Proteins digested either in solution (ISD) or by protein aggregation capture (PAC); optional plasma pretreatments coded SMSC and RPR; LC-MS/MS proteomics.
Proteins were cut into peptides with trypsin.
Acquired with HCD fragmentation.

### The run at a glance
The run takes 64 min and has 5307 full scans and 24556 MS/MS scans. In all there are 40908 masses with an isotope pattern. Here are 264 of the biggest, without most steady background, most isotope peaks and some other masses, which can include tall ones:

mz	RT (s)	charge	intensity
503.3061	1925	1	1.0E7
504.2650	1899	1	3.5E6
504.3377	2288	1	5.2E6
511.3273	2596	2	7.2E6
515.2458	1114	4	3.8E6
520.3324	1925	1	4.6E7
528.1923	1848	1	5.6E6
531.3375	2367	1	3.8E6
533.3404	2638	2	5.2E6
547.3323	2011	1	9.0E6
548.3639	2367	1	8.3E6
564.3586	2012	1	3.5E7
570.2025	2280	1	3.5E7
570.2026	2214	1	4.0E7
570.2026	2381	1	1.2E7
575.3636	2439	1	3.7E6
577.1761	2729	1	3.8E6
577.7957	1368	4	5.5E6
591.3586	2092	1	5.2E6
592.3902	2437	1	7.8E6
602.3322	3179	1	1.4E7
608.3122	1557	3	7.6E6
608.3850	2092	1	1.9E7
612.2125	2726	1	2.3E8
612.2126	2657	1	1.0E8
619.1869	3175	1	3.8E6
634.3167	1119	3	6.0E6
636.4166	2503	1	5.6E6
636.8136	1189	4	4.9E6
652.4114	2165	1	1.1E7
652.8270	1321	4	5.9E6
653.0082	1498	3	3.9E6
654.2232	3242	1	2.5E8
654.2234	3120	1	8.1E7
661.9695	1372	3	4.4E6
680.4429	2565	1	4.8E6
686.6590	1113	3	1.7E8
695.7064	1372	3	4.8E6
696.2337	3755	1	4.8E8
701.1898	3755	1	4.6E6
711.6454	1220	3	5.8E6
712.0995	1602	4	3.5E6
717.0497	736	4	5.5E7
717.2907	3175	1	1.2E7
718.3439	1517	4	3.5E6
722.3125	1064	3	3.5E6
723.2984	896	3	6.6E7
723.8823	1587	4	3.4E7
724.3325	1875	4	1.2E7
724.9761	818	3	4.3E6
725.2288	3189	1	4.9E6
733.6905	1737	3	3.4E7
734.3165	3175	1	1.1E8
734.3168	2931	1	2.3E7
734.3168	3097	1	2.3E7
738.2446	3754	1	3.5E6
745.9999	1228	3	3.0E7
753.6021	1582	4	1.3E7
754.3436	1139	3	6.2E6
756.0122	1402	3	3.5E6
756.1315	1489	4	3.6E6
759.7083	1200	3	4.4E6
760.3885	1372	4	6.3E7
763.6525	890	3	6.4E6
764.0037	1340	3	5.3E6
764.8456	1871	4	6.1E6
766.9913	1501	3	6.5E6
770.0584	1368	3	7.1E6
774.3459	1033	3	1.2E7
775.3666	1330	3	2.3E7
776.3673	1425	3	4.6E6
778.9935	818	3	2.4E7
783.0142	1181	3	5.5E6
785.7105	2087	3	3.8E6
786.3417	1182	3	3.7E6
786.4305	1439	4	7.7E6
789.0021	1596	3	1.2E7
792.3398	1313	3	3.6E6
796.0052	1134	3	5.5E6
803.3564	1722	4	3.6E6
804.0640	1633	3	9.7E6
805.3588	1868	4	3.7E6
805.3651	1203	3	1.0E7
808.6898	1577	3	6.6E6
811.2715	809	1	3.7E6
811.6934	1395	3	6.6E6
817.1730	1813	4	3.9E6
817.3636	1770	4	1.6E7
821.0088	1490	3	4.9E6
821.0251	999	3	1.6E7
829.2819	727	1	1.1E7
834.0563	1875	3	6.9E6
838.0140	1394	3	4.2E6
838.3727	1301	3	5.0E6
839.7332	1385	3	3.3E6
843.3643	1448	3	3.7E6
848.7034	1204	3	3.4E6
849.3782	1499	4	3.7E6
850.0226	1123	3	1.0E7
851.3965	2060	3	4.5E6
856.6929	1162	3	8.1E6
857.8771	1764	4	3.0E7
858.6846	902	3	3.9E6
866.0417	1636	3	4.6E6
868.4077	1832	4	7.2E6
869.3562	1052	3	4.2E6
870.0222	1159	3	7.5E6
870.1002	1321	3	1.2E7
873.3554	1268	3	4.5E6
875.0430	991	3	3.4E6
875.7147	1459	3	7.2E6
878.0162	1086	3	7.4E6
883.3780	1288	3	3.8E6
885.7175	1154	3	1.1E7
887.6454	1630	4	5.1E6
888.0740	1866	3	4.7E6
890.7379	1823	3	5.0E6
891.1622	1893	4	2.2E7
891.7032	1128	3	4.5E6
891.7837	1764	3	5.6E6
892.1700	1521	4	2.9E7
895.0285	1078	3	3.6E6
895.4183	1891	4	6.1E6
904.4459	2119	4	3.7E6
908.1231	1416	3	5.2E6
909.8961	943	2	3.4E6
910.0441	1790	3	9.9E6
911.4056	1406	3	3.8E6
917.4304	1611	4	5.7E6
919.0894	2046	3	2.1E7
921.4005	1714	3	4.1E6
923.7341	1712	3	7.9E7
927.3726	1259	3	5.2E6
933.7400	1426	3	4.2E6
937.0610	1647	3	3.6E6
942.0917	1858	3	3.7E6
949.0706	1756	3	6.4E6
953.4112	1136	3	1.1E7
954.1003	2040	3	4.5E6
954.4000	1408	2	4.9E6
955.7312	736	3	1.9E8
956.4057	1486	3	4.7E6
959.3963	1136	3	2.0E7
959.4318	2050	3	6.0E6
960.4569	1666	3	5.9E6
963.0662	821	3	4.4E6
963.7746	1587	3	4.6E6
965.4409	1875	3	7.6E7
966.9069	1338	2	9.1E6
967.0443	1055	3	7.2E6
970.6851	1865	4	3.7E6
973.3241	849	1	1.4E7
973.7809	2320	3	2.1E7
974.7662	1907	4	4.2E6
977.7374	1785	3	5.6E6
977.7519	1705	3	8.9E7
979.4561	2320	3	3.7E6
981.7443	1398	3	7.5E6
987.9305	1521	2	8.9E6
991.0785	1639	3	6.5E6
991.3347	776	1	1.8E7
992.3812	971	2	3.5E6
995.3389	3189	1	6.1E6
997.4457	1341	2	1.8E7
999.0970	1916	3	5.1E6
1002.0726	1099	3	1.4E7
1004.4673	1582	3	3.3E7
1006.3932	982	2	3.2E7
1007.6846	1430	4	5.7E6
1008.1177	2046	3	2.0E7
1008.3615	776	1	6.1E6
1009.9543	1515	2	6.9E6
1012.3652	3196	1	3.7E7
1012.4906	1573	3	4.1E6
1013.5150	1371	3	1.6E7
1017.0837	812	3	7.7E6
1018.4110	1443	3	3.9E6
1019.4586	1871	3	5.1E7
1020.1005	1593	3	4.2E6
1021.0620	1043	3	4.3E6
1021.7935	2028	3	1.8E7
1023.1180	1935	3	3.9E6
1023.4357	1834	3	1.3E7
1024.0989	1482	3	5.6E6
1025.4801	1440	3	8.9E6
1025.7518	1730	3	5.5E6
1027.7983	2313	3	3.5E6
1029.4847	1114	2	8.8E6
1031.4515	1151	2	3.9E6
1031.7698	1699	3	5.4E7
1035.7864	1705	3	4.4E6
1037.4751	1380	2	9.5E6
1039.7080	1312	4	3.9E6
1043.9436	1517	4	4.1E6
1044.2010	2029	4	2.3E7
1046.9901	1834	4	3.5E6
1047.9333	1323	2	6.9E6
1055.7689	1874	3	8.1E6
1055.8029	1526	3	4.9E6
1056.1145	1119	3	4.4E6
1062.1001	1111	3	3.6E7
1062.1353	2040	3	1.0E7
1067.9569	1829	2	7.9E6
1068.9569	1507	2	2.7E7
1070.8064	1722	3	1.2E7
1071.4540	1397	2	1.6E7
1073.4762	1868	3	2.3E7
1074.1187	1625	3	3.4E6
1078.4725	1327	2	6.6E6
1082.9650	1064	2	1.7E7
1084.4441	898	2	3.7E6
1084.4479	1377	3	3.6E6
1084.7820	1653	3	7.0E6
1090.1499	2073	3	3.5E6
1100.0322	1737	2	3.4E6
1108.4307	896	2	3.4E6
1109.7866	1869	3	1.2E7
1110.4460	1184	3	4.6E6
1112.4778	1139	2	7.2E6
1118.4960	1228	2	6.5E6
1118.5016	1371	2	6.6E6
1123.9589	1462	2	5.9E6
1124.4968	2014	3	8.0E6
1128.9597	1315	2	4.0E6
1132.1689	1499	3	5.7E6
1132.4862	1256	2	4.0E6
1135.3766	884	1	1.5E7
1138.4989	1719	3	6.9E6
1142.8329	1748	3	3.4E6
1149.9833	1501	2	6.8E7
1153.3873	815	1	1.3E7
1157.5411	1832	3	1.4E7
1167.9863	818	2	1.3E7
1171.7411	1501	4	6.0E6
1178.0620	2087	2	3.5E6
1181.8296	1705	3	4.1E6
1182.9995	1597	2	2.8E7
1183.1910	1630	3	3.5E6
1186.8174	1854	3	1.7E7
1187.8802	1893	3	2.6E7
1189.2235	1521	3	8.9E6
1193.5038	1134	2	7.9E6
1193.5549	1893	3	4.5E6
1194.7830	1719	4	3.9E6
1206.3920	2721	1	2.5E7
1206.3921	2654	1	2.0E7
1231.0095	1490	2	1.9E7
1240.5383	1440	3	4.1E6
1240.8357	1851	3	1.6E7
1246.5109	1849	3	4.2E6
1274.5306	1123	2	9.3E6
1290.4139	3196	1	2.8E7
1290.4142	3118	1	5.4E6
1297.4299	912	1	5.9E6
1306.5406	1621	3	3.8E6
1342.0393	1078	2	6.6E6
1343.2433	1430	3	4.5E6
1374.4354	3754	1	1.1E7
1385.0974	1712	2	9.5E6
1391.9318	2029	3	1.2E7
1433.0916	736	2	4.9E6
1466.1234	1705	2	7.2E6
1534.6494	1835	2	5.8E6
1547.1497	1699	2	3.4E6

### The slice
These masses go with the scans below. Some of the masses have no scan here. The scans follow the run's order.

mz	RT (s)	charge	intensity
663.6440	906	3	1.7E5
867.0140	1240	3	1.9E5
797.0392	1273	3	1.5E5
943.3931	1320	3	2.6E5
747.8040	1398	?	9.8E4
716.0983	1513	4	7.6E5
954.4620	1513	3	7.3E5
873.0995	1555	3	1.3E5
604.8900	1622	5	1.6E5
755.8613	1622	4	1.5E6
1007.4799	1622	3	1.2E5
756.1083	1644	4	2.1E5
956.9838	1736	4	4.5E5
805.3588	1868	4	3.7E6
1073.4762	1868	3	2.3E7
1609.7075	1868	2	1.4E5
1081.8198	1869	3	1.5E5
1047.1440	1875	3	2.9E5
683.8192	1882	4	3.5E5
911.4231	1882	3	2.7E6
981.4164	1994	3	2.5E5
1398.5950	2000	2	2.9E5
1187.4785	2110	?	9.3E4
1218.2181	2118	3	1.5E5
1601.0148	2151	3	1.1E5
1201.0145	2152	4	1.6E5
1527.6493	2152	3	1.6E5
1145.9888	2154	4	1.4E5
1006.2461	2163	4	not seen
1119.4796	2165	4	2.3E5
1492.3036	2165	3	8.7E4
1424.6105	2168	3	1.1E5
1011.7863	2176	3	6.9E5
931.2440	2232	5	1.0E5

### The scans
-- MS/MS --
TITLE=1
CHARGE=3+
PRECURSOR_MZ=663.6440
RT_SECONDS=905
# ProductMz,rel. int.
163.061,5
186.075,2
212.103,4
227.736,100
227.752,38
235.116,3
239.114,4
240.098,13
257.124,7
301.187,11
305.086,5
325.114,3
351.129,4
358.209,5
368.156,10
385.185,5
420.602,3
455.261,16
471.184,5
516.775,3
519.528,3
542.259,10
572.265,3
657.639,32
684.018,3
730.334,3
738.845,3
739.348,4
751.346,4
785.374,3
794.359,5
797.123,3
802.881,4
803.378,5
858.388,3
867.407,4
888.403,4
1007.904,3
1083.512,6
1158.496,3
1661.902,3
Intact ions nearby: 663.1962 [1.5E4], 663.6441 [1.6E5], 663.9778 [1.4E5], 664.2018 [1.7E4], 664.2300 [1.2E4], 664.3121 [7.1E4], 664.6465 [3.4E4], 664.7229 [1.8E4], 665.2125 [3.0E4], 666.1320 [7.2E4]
Fragment annotation: 301.187 = y3, 358.209 = y4, 455.261 = y5, 785.374 = y9, 1083.512 = y13, 542.259 = y13 2+, 738.845 = y16 2+, 802.881 = y17 2+, 257.124 = b2, 385.185 = b3, 730.334 = y16-NH3 2+, 794.359 = y17-NH3 2+, 858.388 = y18-NH3 2+, 239.114 = b2-H2O, 240.098 = b2-NH3, 368.156 = b3-NH3, 751.346 = b6-H2O, 888.403 = b7-H2O, 657.639 = precursor-H2O 3+, 212.103 = int. PGG, 471.184 = int. PGGSGD, 739.348 = y16 2+ isotope, 803.378 = y17 2+ isotope
Leading candidate: QQQQQQHPGGSGDASPGPGK (prob. 0.90)

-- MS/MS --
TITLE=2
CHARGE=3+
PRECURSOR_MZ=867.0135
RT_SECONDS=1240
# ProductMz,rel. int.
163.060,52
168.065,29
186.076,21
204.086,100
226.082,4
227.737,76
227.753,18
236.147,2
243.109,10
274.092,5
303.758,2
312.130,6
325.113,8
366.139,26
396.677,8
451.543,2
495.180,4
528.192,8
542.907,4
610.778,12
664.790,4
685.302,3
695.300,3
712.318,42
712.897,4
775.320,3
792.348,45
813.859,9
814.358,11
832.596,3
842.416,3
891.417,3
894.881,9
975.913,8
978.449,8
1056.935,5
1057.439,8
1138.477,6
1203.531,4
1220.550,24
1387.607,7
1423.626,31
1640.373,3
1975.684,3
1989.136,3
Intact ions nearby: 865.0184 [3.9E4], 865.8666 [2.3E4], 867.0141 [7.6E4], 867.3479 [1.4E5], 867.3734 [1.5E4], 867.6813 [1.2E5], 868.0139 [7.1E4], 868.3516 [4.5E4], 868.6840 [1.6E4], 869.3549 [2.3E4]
Fragment annotation: 495.180 = y3, 695.300 = y5, 792.348 = y6, 396.677 = y6 2+, 891.417 = y7, 978.449 = y8, 243.109 = b2, 775.320 = y6-NH3, 226.082 = b2-NH3, 312.130 = b3-H2O, 168.065 = ox HexNAc-2H2O, 186.076 = ox HexNAc-H2O, 204.086 = ox HexNAc, 366.139 = ox HexHexNAc, 528.192 = ox Hex2HexNAc, 542.907 = Y2 3+, 610.778 = Y0 2+, 712.318 = Y1 2+, 813.859 = Y2 2+, 894.881 = Y3 2+, 975.913 = Y4 2+, 1056.935 = Y5 2+, 1220.550 = Y0, 1423.626 = Y1, 814.358 = Y2 2+ isotope, 1057.439 = Y5 2+ isotope
Leading candidate: N[+1378.4757]QSVPLSC[+57.0215]C[+57.0215]R (prob. 0.90)

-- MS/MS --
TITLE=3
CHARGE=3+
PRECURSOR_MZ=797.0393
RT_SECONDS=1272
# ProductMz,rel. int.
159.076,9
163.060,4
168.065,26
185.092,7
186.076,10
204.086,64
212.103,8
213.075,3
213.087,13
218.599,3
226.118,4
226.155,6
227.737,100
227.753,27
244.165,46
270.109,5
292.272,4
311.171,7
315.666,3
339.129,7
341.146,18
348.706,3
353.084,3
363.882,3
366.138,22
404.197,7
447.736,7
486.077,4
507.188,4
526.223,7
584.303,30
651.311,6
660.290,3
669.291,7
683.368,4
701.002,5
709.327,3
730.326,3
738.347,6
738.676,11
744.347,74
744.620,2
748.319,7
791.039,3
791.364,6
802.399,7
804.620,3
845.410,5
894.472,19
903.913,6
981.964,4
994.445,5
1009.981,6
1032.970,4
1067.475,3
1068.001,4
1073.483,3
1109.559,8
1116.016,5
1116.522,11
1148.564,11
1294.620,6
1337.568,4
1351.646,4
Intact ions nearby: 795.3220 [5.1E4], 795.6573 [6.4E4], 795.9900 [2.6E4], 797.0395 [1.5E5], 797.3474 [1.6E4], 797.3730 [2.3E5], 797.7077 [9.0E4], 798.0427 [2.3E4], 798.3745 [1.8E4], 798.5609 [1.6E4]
Fragment annotation: 244.165 = y2, 584.303 = y5, 683.368 = y6, 894.472 = y8, 447.736 = y8 2+, 1109.559 = y10, 845.410 = y16 2+, 1009.981 = y20 2+, 1116.016 = y22 2+, 744.347 = y22 3+, 159.076 = b2, 748.319 = b16 2+, 1073.483 = b22 2+, 226.155 = y2-H2O, 791.039 = precursor-H2O 3+, 791.364 = precursor-NH3 3+, 270.109 = int. PDG, 311.171 = int. PNV, 341.146 = int. PQD, 651.311 = int. PNVPQD, 1116.522 = y22 2+ isotope
Leading candidate: SAPDGSNASPSHTASQPNVPQDPK (prob. 0.90)

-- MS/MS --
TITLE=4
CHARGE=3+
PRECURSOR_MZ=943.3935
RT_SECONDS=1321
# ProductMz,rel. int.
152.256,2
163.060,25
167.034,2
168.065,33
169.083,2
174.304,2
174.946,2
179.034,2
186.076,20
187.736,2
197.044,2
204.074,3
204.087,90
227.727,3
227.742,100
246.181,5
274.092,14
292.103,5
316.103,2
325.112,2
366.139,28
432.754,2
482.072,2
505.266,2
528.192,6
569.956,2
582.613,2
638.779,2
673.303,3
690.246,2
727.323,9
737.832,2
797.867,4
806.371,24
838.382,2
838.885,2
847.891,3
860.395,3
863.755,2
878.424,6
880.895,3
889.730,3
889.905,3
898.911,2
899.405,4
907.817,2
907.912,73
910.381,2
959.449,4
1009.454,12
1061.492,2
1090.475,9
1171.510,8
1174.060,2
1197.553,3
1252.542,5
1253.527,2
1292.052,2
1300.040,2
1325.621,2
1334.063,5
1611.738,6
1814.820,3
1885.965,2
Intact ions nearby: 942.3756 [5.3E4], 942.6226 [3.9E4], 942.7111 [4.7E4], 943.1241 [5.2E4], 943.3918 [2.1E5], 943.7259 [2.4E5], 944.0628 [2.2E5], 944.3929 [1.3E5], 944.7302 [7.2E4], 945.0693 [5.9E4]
Fragment annotation: 246.181 = y2, 505.266 = y5, 959.449 = y9, 1197.553 = y11, 1325.621 = y12, 1090.475 = b10-NH3, 168.065 = ox HexNAc-2H2O, 186.076 = ox HexNAc-H2O, 204.087 = ox HexNAc, 366.139 = ox HexHexNAc, 528.192 = ox Hex2HexNAc, 673.303 = Y2 3+, 727.323 = Y3 3+, 806.371 = Y0 2+, 907.912 = Y1 2+, 1009.454 = Y2 2+, 1171.510 = Y4 2+, 1252.542 = Y5 2+, 1611.738 = Y0, 1814.820 = Y1
Leading candidate: NATQHTSGYFGSDVK carrying about 1216 Da of N-glycan of unsettled composition (prob. 0.90)

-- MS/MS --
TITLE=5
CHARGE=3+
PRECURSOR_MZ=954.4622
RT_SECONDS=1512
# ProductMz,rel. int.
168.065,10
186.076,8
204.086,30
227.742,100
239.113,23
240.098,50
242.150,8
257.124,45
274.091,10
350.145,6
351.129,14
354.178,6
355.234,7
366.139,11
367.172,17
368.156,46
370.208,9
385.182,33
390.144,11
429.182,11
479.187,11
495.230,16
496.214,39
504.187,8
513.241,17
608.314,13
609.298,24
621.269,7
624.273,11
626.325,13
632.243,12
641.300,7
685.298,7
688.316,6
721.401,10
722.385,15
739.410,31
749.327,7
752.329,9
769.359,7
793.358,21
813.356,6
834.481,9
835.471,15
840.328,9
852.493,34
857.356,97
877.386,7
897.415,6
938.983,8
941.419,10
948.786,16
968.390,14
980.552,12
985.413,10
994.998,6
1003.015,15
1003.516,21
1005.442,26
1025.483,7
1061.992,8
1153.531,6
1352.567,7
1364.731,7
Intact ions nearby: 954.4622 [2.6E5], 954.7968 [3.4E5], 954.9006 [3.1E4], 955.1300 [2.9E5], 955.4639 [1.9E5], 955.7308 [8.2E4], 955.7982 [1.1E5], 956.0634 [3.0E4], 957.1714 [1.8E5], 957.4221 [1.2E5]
Fragment annotation: 390.144 = y3, 504.187 = y4, 632.243 = y5, 857.356 = y7, 429.182 = y7 2+, 985.413 = y8, 621.269 = y10 2+, 685.298 = y11 2+, 749.327 = y12 2+, 813.356 = y13 2+, 877.386 = y14 2+, 941.419 = y15 2+, 1005.442 = y16 2+, 1061.992 = y17 2+, 257.124 = b2, 385.182 = b3, 513.241 = b4, 626.325 = b5, 739.410 = b6, 852.493 = b7, 980.552 = b8, 1364.731 = b11, 793.358 = y7-CH4SO, 840.328 = y7-NH3, 968.390 = y8-NH3, 1352.567 = y11-NH3, 239.113 = b2-H2O, 240.098 = b2-NH3, 367.172 = b3-H2O, 368.156 = b3-NH3, 495.230 = b4-H2O, 496.214 = b4-NH3, 608.314 = b5-H2O, 609.298 = b5-NH3, 721.401 = b6-H2O, 722.385 = b6-NH3, 834.481 = b7-H2O, 835.471 = b7-NH3, 948.786 = precursor-NH3 3+, 242.150 = int. QL, 354.178 = int. QQP, 355.234 = int. QLL, 370.208 = int. QQL
Leading candidate: QQQQLLIQQQQQQQQQPQQNHM[+15.9949]S (prob. 0.98)

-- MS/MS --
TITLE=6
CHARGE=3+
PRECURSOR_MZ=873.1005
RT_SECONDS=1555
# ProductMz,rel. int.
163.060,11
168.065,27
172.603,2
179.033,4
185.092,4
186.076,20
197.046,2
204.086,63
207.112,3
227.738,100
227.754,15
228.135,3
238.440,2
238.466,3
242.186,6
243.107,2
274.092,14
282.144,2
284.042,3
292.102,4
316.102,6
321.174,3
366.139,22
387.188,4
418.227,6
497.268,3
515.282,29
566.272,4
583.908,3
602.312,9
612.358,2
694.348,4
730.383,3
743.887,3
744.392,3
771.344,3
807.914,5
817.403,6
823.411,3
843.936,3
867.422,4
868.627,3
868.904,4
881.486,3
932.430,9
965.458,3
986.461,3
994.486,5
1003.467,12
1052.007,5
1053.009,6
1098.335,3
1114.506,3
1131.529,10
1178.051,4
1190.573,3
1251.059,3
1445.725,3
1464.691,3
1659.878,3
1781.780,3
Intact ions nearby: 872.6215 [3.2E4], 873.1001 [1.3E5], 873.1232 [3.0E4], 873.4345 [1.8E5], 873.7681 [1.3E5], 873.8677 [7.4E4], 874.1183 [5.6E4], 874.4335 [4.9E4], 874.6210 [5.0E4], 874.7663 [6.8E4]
Fragment annotation: 321.174 = y3, 418.227 = y4, 515.282 = y5, 602.312 = y6, 730.383 = y7, 817.403 = y8, 932.430 = y9, 1003.467 = y10, 1131.529 = y11, 566.272 = y11 2+, 1464.691 = y14, 868.904 = y17 2+, 242.186 = b2, 881.486 = b8, 694.348 = b13 2+, 743.887 = b14 2+, 807.914 = b15 2+, 1052.007 = b20 2+, 497.268 = y5-H2O, 1114.506 = y11-NH3, 867.422 = precursor-NH3 3+, 282.144 = int. SPP, 744.392 = b14 2+ isotope
Leading candidate: LKNPSNQVSGQSFVQADSQSPPSSK (prob. 0.99)

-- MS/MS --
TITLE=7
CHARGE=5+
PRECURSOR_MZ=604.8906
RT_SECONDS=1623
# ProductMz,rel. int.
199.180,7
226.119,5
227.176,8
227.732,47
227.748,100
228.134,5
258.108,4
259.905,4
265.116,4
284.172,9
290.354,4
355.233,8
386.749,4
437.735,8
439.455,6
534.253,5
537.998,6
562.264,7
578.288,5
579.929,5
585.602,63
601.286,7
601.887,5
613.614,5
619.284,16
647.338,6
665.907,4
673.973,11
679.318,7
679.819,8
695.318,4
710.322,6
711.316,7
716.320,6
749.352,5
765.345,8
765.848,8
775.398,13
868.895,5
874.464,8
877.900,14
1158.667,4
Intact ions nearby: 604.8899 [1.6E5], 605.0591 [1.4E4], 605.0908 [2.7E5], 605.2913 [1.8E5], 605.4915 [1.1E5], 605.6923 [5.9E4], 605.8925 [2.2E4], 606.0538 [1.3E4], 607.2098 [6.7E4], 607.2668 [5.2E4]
Fragment annotation: 284.172 = y2, 578.288 = y10 2+, 679.318 = y12 2+, 765.345 = y14 2+, 877.900 = y16 2+, 585.602 = y16 3+, 619.284 = y17 3+, 716.320 = y19 3+, 749.352 = y20 3+, 227.176 = b2, 355.233 = b3, 647.338 = b5, 775.398 = b6, 874.464 = b7, 868.895 = y16-H2O 2+, 199.180 = a2, 601.286 = precursor-H2O 5+, 226.119 = int. PQ, 228.134 = int. QV, 258.108 = int. QE, 265.116 = int. YT, 534.253 = int. LQEY, 679.819 = y12 2+ isotope, 765.848 = y14 2+ isotope
Leading candidate: ILQEYQVQYTPQGDSDDGKENQTVHK (prob. 0.90)

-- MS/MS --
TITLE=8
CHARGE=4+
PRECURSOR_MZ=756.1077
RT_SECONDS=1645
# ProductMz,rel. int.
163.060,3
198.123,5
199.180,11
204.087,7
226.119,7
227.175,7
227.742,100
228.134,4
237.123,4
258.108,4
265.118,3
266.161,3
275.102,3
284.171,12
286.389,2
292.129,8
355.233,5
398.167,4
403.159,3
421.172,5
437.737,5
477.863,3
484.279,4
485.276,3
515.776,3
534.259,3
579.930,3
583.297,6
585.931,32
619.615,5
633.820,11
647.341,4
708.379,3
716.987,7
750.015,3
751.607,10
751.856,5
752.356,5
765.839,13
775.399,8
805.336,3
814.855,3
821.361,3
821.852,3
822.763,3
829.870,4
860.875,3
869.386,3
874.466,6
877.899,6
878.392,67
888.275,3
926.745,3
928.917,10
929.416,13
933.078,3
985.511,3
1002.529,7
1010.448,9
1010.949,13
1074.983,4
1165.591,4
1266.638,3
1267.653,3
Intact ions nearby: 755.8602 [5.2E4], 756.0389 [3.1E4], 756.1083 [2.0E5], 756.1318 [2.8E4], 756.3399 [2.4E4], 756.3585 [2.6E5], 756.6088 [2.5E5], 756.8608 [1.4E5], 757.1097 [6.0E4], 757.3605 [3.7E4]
Fragment annotation: 284.171 = y2, 765.839 = y14 2+, 829.870 = y15 2+, 878.392 = y16 2+, 585.931 = y16 3+, 928.917 = y17 2+, 619.615 = y17 3+, 1010.448 = y18 2+, 227.175 = b2, 355.233 = b3, 484.279 = b4, 647.341 = b5, 775.399 = b6, 874.466 = b7, 1002.529 = b8, 1165.591 = b9, 1266.638 = b10, 266.161 = y2-H2O, 821.361 = y15-NH3 2+, 869.386 = y16-H2O 2+, 1074.983 = b19-NH3 2+, 199.180 = a2, 751.607 = precursor-H2O 4+, 751.856 = precursor-NH3 4+, 198.123 = int. PQ-CO, 226.119 = int. PQ, 228.134 = int. QV, 237.123 = int. YT-CO, 258.108 = int. QE, 265.118 = int. YT, 292.129 = int. YQ, 398.167 = int. PQGD, 403.159 = int. QEY-H2O, 421.172 = int. QEY, 534.259 = int. LQEY, 929.416 = y17 2+ isotope, 1010.949 = y18 2+ isotope, 1267.653 = b10 isotope
Leading candidate: ILQEYQVQYTPQGDSDDGKEN[+0.9840]QTVHK (prob. 0.25); alternatively none of these (prob. 0.75)

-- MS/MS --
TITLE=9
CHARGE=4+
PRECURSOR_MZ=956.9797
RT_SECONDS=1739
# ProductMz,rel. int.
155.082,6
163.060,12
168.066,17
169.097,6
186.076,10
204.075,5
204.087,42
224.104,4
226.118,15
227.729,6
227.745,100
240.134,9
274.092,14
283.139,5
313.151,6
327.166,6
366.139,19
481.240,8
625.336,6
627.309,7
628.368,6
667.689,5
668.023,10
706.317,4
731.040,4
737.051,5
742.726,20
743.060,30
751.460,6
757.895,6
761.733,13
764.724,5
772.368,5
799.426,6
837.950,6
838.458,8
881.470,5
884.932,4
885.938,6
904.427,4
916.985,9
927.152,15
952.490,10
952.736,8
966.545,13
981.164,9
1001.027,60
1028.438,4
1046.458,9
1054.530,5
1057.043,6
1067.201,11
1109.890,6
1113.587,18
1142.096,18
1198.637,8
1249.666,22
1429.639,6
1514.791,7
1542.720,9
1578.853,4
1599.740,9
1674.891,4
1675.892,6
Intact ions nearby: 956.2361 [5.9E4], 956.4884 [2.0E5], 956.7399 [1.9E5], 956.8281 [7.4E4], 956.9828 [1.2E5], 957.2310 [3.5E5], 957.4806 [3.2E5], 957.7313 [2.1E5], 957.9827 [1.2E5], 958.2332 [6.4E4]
Fragment annotation: 751.460 = y6, 966.545 = y8, 1249.666 = y11, 625.336 = y11 2+, 1674.891 = y15, 837.950 = y15 2+, 881.470 = y16 2+, 916.985 = y17 2+, 1001.027 = y19 2+, 667.689 = y19 3+, 1113.587 = y21 2+, 742.726 = y21 3+, 1142.096 = y22 2+, 761.733 = y22 3+, 1198.637 = y23 2+, 799.426 = y23 3+, 927.152 = y27 3+, 627.309 = b7, 1046.458 = b11, 1429.639 = b15, 1542.720 = b16, 1599.740 = b17, 224.104 = b3-H2O, 481.240 = b6-H2O, 1028.438 = b11-H2O, 155.082 = int. PG, 169.097 = int. PA, 226.118 = int. PQ, 240.134 = int. PAA, 283.139 = int. GPQ, 313.151 = int. PSQ, 327.166 = int. PAAS, 668.023 = y19 3+ isotope, 743.060 = y21 3+ isotope, 838.458 = y15 2+ isotope, 1675.892 = y15 isotope
Leading candidate: GSPGSIQGTTC[+57.0215]PGTQLGPQPAASPSQLPADQSPHTLRK (prob. 0.90)

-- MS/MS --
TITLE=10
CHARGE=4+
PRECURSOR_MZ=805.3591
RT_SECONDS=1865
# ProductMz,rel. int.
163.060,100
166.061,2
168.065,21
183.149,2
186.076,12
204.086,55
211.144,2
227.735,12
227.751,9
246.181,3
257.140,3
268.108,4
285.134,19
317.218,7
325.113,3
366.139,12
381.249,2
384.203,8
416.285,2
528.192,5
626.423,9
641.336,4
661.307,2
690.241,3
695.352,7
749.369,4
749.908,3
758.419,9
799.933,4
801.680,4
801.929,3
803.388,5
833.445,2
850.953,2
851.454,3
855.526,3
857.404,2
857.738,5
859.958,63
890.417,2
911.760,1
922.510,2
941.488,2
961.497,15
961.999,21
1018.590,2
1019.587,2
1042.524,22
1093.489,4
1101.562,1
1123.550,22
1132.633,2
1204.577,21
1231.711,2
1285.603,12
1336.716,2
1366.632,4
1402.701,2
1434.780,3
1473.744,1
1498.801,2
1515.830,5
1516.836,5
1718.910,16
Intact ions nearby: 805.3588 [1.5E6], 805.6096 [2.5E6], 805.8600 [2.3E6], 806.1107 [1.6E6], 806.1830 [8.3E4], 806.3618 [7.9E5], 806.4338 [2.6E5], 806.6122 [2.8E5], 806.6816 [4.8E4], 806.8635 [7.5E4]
Fragment annotation: 246.181 = y2, 317.218 = y3, 416.285 = y4, 626.423 = y6, 855.526 = y8, 1018.590 = y9, 1132.633 = y10, 1231.711 = y11, 285.134 = b2, 384.203 = b3, 661.307 = b5, 890.417 = b7, 257.140 = a2, 168.065 = ox HexNAc-2H2O, 186.076 = ox HexNAc-H2O, 204.086 = ox HexNAc, 366.139 = ox HexHexNAc, 528.192 = ox Hex2HexNAc, 641.336 = Y2 3+, 695.352 = Y3 3+, 749.369 = Y4 3+, 758.419 = Y0 2+, 803.388 = Y5 3+, 859.958 = Y1 2+, 961.497 = Y2 2+, 1042.524 = Y3 2+, 1123.550 = Y4 2+, 1204.577 = Y5 2+, 1515.830 = Y0, 1718.910 = Y1, 183.149 = int. PL-CO, 211.144 = int. PL, 381.249 = int. PLVA, 961.999 = Y2 2+ isotope, 1019.587 = y9 isotope, 1516.836 = Y0 isotope
Leading candidate: FHVN[+1702.5813]YTQPLVAVK (prob. 0.90)

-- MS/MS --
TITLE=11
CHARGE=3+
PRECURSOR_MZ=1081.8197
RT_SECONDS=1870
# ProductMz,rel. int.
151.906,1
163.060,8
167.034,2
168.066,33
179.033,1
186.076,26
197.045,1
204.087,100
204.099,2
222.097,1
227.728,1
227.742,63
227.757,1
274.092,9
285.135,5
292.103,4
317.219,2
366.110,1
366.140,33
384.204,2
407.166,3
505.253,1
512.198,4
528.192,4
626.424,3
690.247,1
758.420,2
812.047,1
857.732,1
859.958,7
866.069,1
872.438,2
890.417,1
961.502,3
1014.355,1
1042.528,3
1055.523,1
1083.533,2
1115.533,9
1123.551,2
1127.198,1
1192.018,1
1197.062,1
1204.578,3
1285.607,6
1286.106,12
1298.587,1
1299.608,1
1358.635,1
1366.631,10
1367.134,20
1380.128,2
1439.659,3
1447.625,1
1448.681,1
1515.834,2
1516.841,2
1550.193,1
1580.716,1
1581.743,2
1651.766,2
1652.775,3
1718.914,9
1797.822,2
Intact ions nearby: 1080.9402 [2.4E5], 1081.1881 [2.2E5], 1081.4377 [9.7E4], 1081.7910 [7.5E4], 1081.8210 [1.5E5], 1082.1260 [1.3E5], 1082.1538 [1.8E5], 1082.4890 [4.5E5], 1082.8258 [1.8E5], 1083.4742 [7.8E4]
Fragment annotation: 317.219 = y3, 626.424 = y6, 285.135 = b2, 384.204 = b3, 890.417 = b7, 1083.533 = b9-NH3, 168.066 = ox HexNAc-2H2O, 186.076 = ox HexNAc-H2O, 204.087 = ox HexNAc, 366.140 = ox HexHexNAc, 512.198 = ox HexHexNAcFuc, 528.192 = ox Hex2HexNAc, 758.420 = Y0 2+, 859.958 = Y1 2+, 961.502 = Y2 2+, 1042.528 = Y3 2+, 1123.551 = Y4 2+, 1204.578 = Y5 2+, 1515.834 = Y0, 1718.914 = Y1, 1516.841 = Y0 isotope
Leading candidate: FHVNYTQPLVAVK with an N-glycan of about 1728 Da, composition not settled (prob. 0.90)

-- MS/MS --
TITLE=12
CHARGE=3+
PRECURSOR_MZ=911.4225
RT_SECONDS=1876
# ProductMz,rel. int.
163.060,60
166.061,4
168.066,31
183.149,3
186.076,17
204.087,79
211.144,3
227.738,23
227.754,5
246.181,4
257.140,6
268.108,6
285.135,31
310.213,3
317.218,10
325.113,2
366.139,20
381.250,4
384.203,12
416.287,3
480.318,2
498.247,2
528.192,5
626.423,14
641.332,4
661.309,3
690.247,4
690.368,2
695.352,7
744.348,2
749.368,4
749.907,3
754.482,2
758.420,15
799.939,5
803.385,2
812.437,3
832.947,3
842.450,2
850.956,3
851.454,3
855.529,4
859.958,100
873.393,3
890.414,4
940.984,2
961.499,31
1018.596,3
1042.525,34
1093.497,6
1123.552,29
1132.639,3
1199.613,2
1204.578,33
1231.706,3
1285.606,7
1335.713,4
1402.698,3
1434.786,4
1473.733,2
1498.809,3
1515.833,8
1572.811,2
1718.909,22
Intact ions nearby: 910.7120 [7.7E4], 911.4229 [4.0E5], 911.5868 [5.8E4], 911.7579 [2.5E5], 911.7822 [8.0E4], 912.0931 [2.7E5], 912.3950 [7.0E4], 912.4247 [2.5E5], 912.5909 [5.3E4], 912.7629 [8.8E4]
Fragment annotation: 246.181 = y2, 317.218 = y3, 416.287 = y4, 626.423 = y6, 754.482 = y7, 855.529 = y8, 1018.596 = y9, 1132.639 = y10, 1231.706 = y11, 285.135 = b2, 384.203 = b3, 498.247 = b4, 661.309 = b5, 890.414 = b7, 1199.613 = b10, 744.348 = b6-H2O, 873.393 = b7-NH3, 257.140 = a2, 168.066 = ox HexNAc-2H2O, 186.076 = ox HexNAc-H2O, 204.087 = ox HexNAc, 366.139 = ox HexHexNAc, 528.192 = ox Hex2HexNAc, 641.332 = Y2 3+, 695.352 = Y3 3+, 749.368 = Y4 3+, 758.420 = Y0 2+, 803.385 = Y5 3+, 859.958 = Y1 2+, 961.499 = Y2 2+, 1042.525 = Y3 2+, 1123.552 = Y4 2+, 1204.578 = Y5 2+, 1515.833 = Y0, 1718.909 = Y1, 183.149 = int. PL-CO, 211.144 = int. PL, 310.213 = int. PLV, 381.250 = int. PLVA, 480.318 = int. PLVAV
Leading candidate: FHVN[+1216.4229]YTQPLVAVK (prob. 0.90)

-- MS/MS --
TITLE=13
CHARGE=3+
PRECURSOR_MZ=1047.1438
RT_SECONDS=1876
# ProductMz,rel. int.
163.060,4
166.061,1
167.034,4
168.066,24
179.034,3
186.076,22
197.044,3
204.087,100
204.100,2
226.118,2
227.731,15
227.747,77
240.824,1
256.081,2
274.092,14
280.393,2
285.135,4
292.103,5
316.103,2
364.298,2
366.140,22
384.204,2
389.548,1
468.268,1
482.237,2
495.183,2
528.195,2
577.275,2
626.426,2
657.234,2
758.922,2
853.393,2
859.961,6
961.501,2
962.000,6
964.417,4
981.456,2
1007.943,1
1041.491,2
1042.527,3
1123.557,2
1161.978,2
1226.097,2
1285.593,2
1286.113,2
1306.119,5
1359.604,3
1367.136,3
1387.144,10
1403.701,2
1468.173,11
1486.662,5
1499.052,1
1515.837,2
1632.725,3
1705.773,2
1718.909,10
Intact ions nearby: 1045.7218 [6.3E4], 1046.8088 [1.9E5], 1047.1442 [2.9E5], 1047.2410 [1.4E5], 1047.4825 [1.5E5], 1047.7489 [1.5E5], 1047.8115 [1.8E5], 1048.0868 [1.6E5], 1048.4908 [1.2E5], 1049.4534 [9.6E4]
Fragment annotation: 626.426 = y6, 285.135 = b2, 384.204 = b3, 168.066 = ox HexNAc-2H2O, 186.076 = ox HexNAc-H2O, 204.087 = ox HexNAc, 366.140 = ox HexHexNAc, 528.195 = ox Hex2HexNAc, 859.961 = Y1 2+, 961.501 = Y2 2+, 1042.527 = Y3 2+, 1123.557 = Y4 2+, 1515.837 = Y0, 1718.909 = Y1, 226.118 = int. QP, 962.000 = Y2 2+ isotope
Leading candidate: FHVNYTQPLVAVK carrying about 1623 Da of N-glycan of unsettled composition, taking the precursor as the M+1 isotope peak (prob. 0.90)

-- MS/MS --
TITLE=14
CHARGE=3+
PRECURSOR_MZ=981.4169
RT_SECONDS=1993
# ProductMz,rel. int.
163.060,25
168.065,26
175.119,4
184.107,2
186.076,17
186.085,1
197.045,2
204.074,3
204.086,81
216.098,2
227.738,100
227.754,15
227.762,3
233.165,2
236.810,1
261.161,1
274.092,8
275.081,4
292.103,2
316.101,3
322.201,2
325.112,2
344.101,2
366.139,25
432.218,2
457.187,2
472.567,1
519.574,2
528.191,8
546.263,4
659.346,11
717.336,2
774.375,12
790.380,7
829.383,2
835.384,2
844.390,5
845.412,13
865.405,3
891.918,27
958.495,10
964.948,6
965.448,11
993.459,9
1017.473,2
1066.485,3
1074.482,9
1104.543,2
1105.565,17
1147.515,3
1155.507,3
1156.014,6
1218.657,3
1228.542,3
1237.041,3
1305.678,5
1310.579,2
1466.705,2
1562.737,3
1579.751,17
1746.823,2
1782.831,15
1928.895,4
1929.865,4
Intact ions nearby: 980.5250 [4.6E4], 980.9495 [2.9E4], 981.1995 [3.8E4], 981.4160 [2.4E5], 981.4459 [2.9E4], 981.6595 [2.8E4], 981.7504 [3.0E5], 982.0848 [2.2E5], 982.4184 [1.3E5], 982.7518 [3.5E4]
Fragment annotation: 175.119 = y1, 432.218 = y3, 546.263 = y4, 659.346 = y5, 774.375 = y6, 845.412 = y7, 958.495 = y8, 1105.565 = y9, 1218.657 = y10, 1305.678 = y11, 275.081 = b2, 344.101 = b3-H2O, 457.187 = b4-H2O, 717.336 = b6-H2O, 1017.473 = b9-NH3, 168.065 = ox HexNAc-2H2O, 186.076 = ox HexNAc-H2O, 204.086 = ox HexNAc, 366.139 = ox HexHexNAc, 528.191 = ox Hex2HexNAc, 790.380 = Y0 2+, 891.918 = Y1 2+, 964.948 = Y1+Fuc 2+, 993.459 = Y2 2+, 1066.485 = Y2+Fuc 2+, 1074.482 = Y3 2+, 1155.507 = Y4 2+, 1579.751 = Y0, 1782.831 = Y1, 1928.895 = Y1+Fuc, 233.165 = int. IF-CO, 261.161 = int. IF, 965.448 = Y1+Fuc 2+ isotope, 1156.014 = Y4 2+ isotope
Leading candidate: NC[+57.0215]SIFLADINQER plus an N-glycan near 1362 Da; its composition is open (prob. 0.90)

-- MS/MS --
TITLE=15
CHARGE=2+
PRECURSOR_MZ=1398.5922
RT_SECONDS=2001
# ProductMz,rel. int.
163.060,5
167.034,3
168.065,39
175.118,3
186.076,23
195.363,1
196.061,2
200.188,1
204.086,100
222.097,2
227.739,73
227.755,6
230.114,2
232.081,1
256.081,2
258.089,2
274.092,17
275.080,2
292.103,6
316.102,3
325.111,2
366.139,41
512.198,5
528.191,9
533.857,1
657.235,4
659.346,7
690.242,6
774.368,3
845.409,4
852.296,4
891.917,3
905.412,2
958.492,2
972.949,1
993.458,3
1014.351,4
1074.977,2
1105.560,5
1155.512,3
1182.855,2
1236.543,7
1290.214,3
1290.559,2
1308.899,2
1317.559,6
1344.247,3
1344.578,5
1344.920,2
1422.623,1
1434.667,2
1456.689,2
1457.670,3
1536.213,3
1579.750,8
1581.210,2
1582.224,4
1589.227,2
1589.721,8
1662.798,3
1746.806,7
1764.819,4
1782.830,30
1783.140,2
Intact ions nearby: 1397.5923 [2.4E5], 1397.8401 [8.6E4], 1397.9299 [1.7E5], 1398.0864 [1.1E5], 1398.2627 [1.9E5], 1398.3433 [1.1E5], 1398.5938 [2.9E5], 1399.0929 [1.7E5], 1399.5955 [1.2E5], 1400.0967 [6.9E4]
Fragment annotation: 175.118 = y1, 659.346 = y5, 774.368 = y6, 845.409 = y7, 958.492 = y8, 1105.560 = y9, 275.080 = b2, 168.065 = ox HexNAc-2H2O, 186.076 = ox HexNAc-H2O, 204.086 = ox HexNAc, 366.139 = ox HexHexNAc, 528.191 = ox Hex2HexNAc, 891.917 = Y1 2+, 993.458 = Y2 2+, 1155.512 = Y4 2+, 1236.543 = Y5 2+, 1579.750 = Y0, 1782.830 = Y1
Leading candidate: NC[+57.0215]SIFLADINQER with an N-glycan of about 1216 Da, composition not settled (prob. 0.90)

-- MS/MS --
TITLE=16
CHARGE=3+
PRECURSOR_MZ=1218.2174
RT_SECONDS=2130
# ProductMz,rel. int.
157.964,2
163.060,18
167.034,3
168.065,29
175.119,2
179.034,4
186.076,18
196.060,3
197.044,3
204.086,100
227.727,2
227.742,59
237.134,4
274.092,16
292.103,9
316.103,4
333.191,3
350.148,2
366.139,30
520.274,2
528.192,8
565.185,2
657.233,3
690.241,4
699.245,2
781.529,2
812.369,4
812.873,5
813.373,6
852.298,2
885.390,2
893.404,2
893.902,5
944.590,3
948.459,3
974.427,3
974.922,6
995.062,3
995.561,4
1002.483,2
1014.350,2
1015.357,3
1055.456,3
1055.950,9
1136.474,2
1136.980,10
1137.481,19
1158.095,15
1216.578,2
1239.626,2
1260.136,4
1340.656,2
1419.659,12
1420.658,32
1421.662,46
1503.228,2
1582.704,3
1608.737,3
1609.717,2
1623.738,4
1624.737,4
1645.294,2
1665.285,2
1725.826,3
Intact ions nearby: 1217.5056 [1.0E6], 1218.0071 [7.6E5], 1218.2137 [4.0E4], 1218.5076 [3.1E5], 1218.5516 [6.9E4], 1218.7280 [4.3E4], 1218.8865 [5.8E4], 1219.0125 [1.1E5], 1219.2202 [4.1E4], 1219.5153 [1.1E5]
Fragment annotation: 175.119 = y1, 781.529 = y7, 944.590 = y8, 237.134 = b2, 1623.738 = b15-NH3, 168.065 = ox HexNAc-2H2O, 186.076 = ox HexNAc-H2O, 204.086 = ox HexNAc, 366.139 = ox HexHexNAc, 528.192 = ox Hex2HexNAc, 1158.095 = Y1 2+, 1340.656 = Y3 2+, 1421.662 = Y4 2+, 1624.737 = b15-NH3 isotope
Leading candidate: VHVNSSSDNLDYPVLVVVR carrying about 1541 Da of N-glycan of unsettled composition (prob. 0.90)

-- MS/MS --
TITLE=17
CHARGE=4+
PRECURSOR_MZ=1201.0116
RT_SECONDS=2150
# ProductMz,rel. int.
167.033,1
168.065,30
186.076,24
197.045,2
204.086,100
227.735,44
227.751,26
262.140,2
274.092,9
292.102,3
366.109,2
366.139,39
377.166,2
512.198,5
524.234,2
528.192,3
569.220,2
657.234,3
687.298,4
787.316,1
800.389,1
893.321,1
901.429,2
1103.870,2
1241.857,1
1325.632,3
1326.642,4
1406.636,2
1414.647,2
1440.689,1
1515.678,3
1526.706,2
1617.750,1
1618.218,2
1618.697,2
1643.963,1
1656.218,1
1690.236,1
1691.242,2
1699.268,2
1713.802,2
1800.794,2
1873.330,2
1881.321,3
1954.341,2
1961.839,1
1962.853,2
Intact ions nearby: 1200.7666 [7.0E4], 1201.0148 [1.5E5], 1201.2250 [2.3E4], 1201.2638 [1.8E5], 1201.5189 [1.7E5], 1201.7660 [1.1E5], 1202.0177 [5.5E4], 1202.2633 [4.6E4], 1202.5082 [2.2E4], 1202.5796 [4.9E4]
Fragment annotation: 262.140 = y2, 377.166 = y3, 524.234 = y4, 687.298 = y5, 800.389 = y6, 901.429 = y7, 1325.632 = y11, 1526.706 = y13, 787.316 = b7, 168.065 = ox HexNAc-2H2O, 186.076 = ox HexNAc-H2O, 204.086 = ox HexNAc, 366.139 = ox HexHexNAc, 512.198 = ox HexHexNAcFuc, 528.192 = ox Hex2HexNAc, 1515.678 = Y1 2+, 1690.236 = Y2+Fuc 2+, 1326.642 = y11 isotope
Leading candidate: VDQNDNTSLQWSNPAQQTLYFDDK carrying about 1972 Da of N-glycan of unsettled composition, taking the precursor as the M+2 isotope peak (prob. 0.90)

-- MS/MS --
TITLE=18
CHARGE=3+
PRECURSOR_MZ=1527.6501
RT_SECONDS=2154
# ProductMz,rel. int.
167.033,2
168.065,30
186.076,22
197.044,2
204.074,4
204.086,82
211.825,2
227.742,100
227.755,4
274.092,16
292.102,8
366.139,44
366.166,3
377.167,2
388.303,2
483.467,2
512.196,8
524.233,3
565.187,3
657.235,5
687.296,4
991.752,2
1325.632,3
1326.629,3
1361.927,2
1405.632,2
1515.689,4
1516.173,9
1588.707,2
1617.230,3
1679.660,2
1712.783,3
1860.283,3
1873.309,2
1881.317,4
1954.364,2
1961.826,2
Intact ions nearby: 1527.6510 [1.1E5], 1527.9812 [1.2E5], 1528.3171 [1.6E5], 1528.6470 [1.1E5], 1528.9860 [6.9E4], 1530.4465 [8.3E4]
Fragment annotation: 377.167 = y3, 524.233 = y4, 687.296 = y5, 1325.632 = y11, 1712.783 = y14, 168.065 = ox HexNAc-2H2O, 186.076 = ox HexNAc-H2O, 204.086 = ox HexNAc, 366.139 = ox HexHexNAc, 512.196 = ox HexHexNAcFuc, 1515.689 = Y1 2+, 1588.707 = Y1+Fuc 2+, 1617.230 = Y2 2+, 1860.283 = Y5 2+, 1326.629 = y11 isotope
Leading candidate: VDQNDNTSLQWSNPAQQTLYFDDK carrying about 1753 Da of N-glycan of unsettled composition, taking the precursor as the M+1 isotope peak (prob. 0.90)

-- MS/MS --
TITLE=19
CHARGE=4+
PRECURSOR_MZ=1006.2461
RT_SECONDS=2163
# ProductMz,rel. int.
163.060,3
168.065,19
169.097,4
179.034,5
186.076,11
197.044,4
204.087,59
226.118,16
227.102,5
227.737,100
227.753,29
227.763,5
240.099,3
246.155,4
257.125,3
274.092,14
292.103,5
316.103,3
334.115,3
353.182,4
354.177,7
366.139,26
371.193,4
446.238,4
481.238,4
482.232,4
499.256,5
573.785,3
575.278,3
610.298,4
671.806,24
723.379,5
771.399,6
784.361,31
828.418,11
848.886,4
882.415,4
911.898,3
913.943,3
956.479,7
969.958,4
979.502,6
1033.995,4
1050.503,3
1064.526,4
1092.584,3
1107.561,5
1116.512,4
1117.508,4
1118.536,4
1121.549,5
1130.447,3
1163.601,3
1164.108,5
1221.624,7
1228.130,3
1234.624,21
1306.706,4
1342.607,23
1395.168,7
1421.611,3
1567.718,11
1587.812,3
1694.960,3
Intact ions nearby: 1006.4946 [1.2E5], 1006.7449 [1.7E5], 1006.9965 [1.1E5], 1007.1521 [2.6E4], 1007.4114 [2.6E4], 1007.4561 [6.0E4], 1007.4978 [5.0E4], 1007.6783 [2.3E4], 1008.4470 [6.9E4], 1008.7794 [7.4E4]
Fragment annotation: 246.155 = y2, 446.238 = y4, 575.278 = y5, 771.399 = y7, 828.418 = y8, 956.479 = y9, 1116.512 = y10, 1342.607 = y12, 671.806 = y12 2+, 1567.718 = y14, 784.361 = y14 2+, 848.886 = y15 2+, 1064.526 = b11, 1121.549 = b12, 1234.624 = b13, 1587.812 = b16, 353.182 = int. QLE-H2O, 354.177 = int. PQQ, 371.193 = int. QLE, 610.298 = int. PQQQQ, 723.379 = int. PQQQQL, 1117.508 = y10 isotope
Leading candidate: IAPAPTPTDAEGLPQQQQLQQLEPQPEC[+57.0215]QGPVEAEAR (prob. 0.90)

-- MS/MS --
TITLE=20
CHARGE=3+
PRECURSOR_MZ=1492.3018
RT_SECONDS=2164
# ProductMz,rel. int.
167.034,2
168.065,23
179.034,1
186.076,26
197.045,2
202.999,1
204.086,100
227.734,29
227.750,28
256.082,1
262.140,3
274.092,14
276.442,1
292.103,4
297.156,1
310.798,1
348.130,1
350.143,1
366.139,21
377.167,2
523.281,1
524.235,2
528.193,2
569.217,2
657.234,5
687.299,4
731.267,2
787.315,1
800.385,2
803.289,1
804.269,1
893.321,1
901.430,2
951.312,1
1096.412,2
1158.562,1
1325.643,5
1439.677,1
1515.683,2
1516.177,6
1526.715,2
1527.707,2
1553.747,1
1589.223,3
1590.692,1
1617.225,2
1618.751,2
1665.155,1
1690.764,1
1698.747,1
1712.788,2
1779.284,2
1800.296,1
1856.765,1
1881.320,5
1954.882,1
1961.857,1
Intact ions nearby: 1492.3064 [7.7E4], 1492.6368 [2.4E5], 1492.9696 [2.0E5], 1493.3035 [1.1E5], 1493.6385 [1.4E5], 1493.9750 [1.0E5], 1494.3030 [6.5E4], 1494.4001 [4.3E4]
Fragment annotation: 262.140 = y2, 377.167 = y3, 524.235 = y4, 687.299 = y5, 800.385 = y6, 901.430 = y7, 1325.643 = y11, 1439.677 = y12, 1526.715 = y13, 1712.788 = y14, 787.315 = b7, 168.065 = ox HexNAc-2H2O, 186.076 = ox HexNAc-H2O, 204.086 = ox HexNAc, 366.139 = ox HexHexNAc, 528.193 = ox Hex2HexNAc, 1515.683 = Y1 2+, 1617.225 = Y2 2+, 1779.284 = Y4 2+, 297.156 = int. PAQ, 1516.177 = Y1 2+ isotope, 1527.707 = y13 isotope
Leading candidate: VDQNDNTSLQWSNPAQQTLYFDDK plus an N-glycan near 1648 Da; its composition is open (prob. 0.90)

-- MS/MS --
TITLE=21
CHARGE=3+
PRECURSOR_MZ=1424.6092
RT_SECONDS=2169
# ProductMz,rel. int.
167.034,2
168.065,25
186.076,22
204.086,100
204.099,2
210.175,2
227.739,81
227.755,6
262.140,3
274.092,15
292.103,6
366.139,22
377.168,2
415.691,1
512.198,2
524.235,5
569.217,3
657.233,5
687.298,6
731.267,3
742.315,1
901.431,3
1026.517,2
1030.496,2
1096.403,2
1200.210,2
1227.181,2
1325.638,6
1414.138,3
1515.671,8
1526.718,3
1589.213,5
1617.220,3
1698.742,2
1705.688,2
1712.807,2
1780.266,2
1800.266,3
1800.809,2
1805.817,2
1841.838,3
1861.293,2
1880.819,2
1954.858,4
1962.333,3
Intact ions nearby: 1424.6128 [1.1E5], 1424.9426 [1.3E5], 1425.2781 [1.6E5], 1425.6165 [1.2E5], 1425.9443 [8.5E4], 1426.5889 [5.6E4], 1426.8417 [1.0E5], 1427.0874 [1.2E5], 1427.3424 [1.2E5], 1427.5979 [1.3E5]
Fragment annotation: 262.140 = y2, 377.168 = y3, 524.235 = y4, 687.298 = y5, 901.431 = y7, 1325.638 = y11, 1526.718 = y13, 1712.807 = y14, 168.065 = ox HexNAc-2H2O, 186.076 = ox HexNAc-H2O, 204.086 = ox HexNAc, 366.139 = ox HexHexNAc, 512.198 = ox HexHexNAcFuc, 1414.138 = Y0 2+, 1515.671 = Y1 2+, 1617.220 = Y2 2+
Leading candidate: VDQNDNTSLQWSNPAQQTLYFDDK carrying about 1445 Da of N-glycan of unsettled composition (prob. 0.90)

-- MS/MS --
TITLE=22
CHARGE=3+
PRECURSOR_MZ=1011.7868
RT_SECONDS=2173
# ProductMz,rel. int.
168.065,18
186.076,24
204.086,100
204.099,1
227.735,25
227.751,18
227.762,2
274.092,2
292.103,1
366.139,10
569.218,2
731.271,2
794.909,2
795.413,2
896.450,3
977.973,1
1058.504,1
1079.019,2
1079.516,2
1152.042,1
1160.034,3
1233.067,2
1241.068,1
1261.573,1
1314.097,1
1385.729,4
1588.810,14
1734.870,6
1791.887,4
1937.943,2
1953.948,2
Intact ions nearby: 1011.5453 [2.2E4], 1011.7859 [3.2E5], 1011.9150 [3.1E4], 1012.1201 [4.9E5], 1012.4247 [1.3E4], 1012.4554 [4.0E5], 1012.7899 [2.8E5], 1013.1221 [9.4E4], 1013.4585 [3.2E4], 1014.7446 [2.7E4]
Fragment annotation: no assignments
Leading candidate: no peptide assigned

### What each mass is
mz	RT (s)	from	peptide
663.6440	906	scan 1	QQQQQQHPGGSGDASPGPGK
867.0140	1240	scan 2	N[+1378.4757]QSVPLSC[+57.0215]C[+57.0215]R
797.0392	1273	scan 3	SAPDGSNASPSHTASQPNVPQDPK
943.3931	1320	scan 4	NATQHTSGYFGSDVK plus an N-glycan near 1216 Da; its composition is open
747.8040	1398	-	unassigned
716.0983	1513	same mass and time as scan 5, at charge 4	QQQQLLIQQQQQQQQQPQQNHM[+15.9949]S
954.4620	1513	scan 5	QQQQLLIQQQQQQQQQPQQNHM[+15.9949]S
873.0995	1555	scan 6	LKNPSNQVSGQSFVQADSQSPPSSK
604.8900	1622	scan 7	ILQEYQVQYTPQGDSDDGKENQTVHK
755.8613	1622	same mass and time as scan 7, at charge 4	ILQEYQVQYTPQGDSDDGKENQTVHK
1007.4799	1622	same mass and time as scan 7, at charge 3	ILQEYQVQYTPQGDSDDGKENQTVHK
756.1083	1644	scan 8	ILQEYQVQYTPQGDSDDGKEN[+0.9840]QTVHK (only a guess)
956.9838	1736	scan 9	GSPGSIQGTTC[+57.0215]PGTQLGPQPAASPSQLPADQSPHTLRK
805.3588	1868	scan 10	FHVN[+1702.5813]YTQPLVAVK
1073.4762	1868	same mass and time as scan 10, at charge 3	FHVN[+1702.5813]YTQPLVAVK
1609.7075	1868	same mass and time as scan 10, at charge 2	FHVN[+1702.5813]YTQPLVAVK
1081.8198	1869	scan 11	FHVNYTQPLVAVK, glycosylated (about 1728 Da of glycan, composition uncertain)
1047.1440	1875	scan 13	FHVNYTQPLVAVK plus an N-glycan near 1623 Da; its composition is open, taking the precursor as the M+1 isotope peak
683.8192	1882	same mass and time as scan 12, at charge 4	FHVN[+1216.4229]YTQPLVAVK
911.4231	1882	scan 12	FHVN[+1216.4229]YTQPLVAVK
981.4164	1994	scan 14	NC[+57.0215]SIFLADINQER with an N-glycan of about 1362 Da, composition not settled
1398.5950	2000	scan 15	NC[+57.0215]SIFLADINQER with an N-glycan of about 1216 Da, composition not settled
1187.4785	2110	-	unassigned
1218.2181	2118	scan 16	VHVNSSSDNLDYPVLVVVR carrying about 1541 Da of N-glycan of unsettled composition
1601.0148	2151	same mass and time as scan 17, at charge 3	VDQNDNTSLQWSNPAQQTLYFDDK plus an N-glycan near 1972 Da; its composition is open, taking the precursor as the M+2 isotope peak
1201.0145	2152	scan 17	VDQNDNTSLQWSNPAQQTLYFDDK plus an N-glycan near 1972 Da; its composition is open, taking the precursor as the M+2 isotope peak
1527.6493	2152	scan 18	VDQNDNTSLQWSNPAQQTLYFDDK, glycosylated (about 1753 Da of glycan, composition uncertain), taking the precursor as the M+1 isotope peak
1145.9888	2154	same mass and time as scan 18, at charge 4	VDQNDNTSLQWSNPAQQTLYFDDK carrying about 1753 Da of N-glycan of unsettled composition, taking the precursor as the M+1 isotope peak
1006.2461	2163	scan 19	IAPAPTPTDAEGLPQQQQLQQLEPQPEC[+57.0215]QGPVEAEAR
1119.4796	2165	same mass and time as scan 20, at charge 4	VDQNDNTSLQWSNPAQQTLYFDDK with an N-glycan of about 1648 Da, composition not settled
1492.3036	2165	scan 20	VDQNDNTSLQWSNPAQQTLYFDDK carrying about 1648 Da of N-glycan of unsettled composition
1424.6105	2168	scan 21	VDQNDNTSLQWSNPAQQTLYFDDK carrying about 1445 Da of N-glycan of unsettled composition
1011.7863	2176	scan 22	unassigned
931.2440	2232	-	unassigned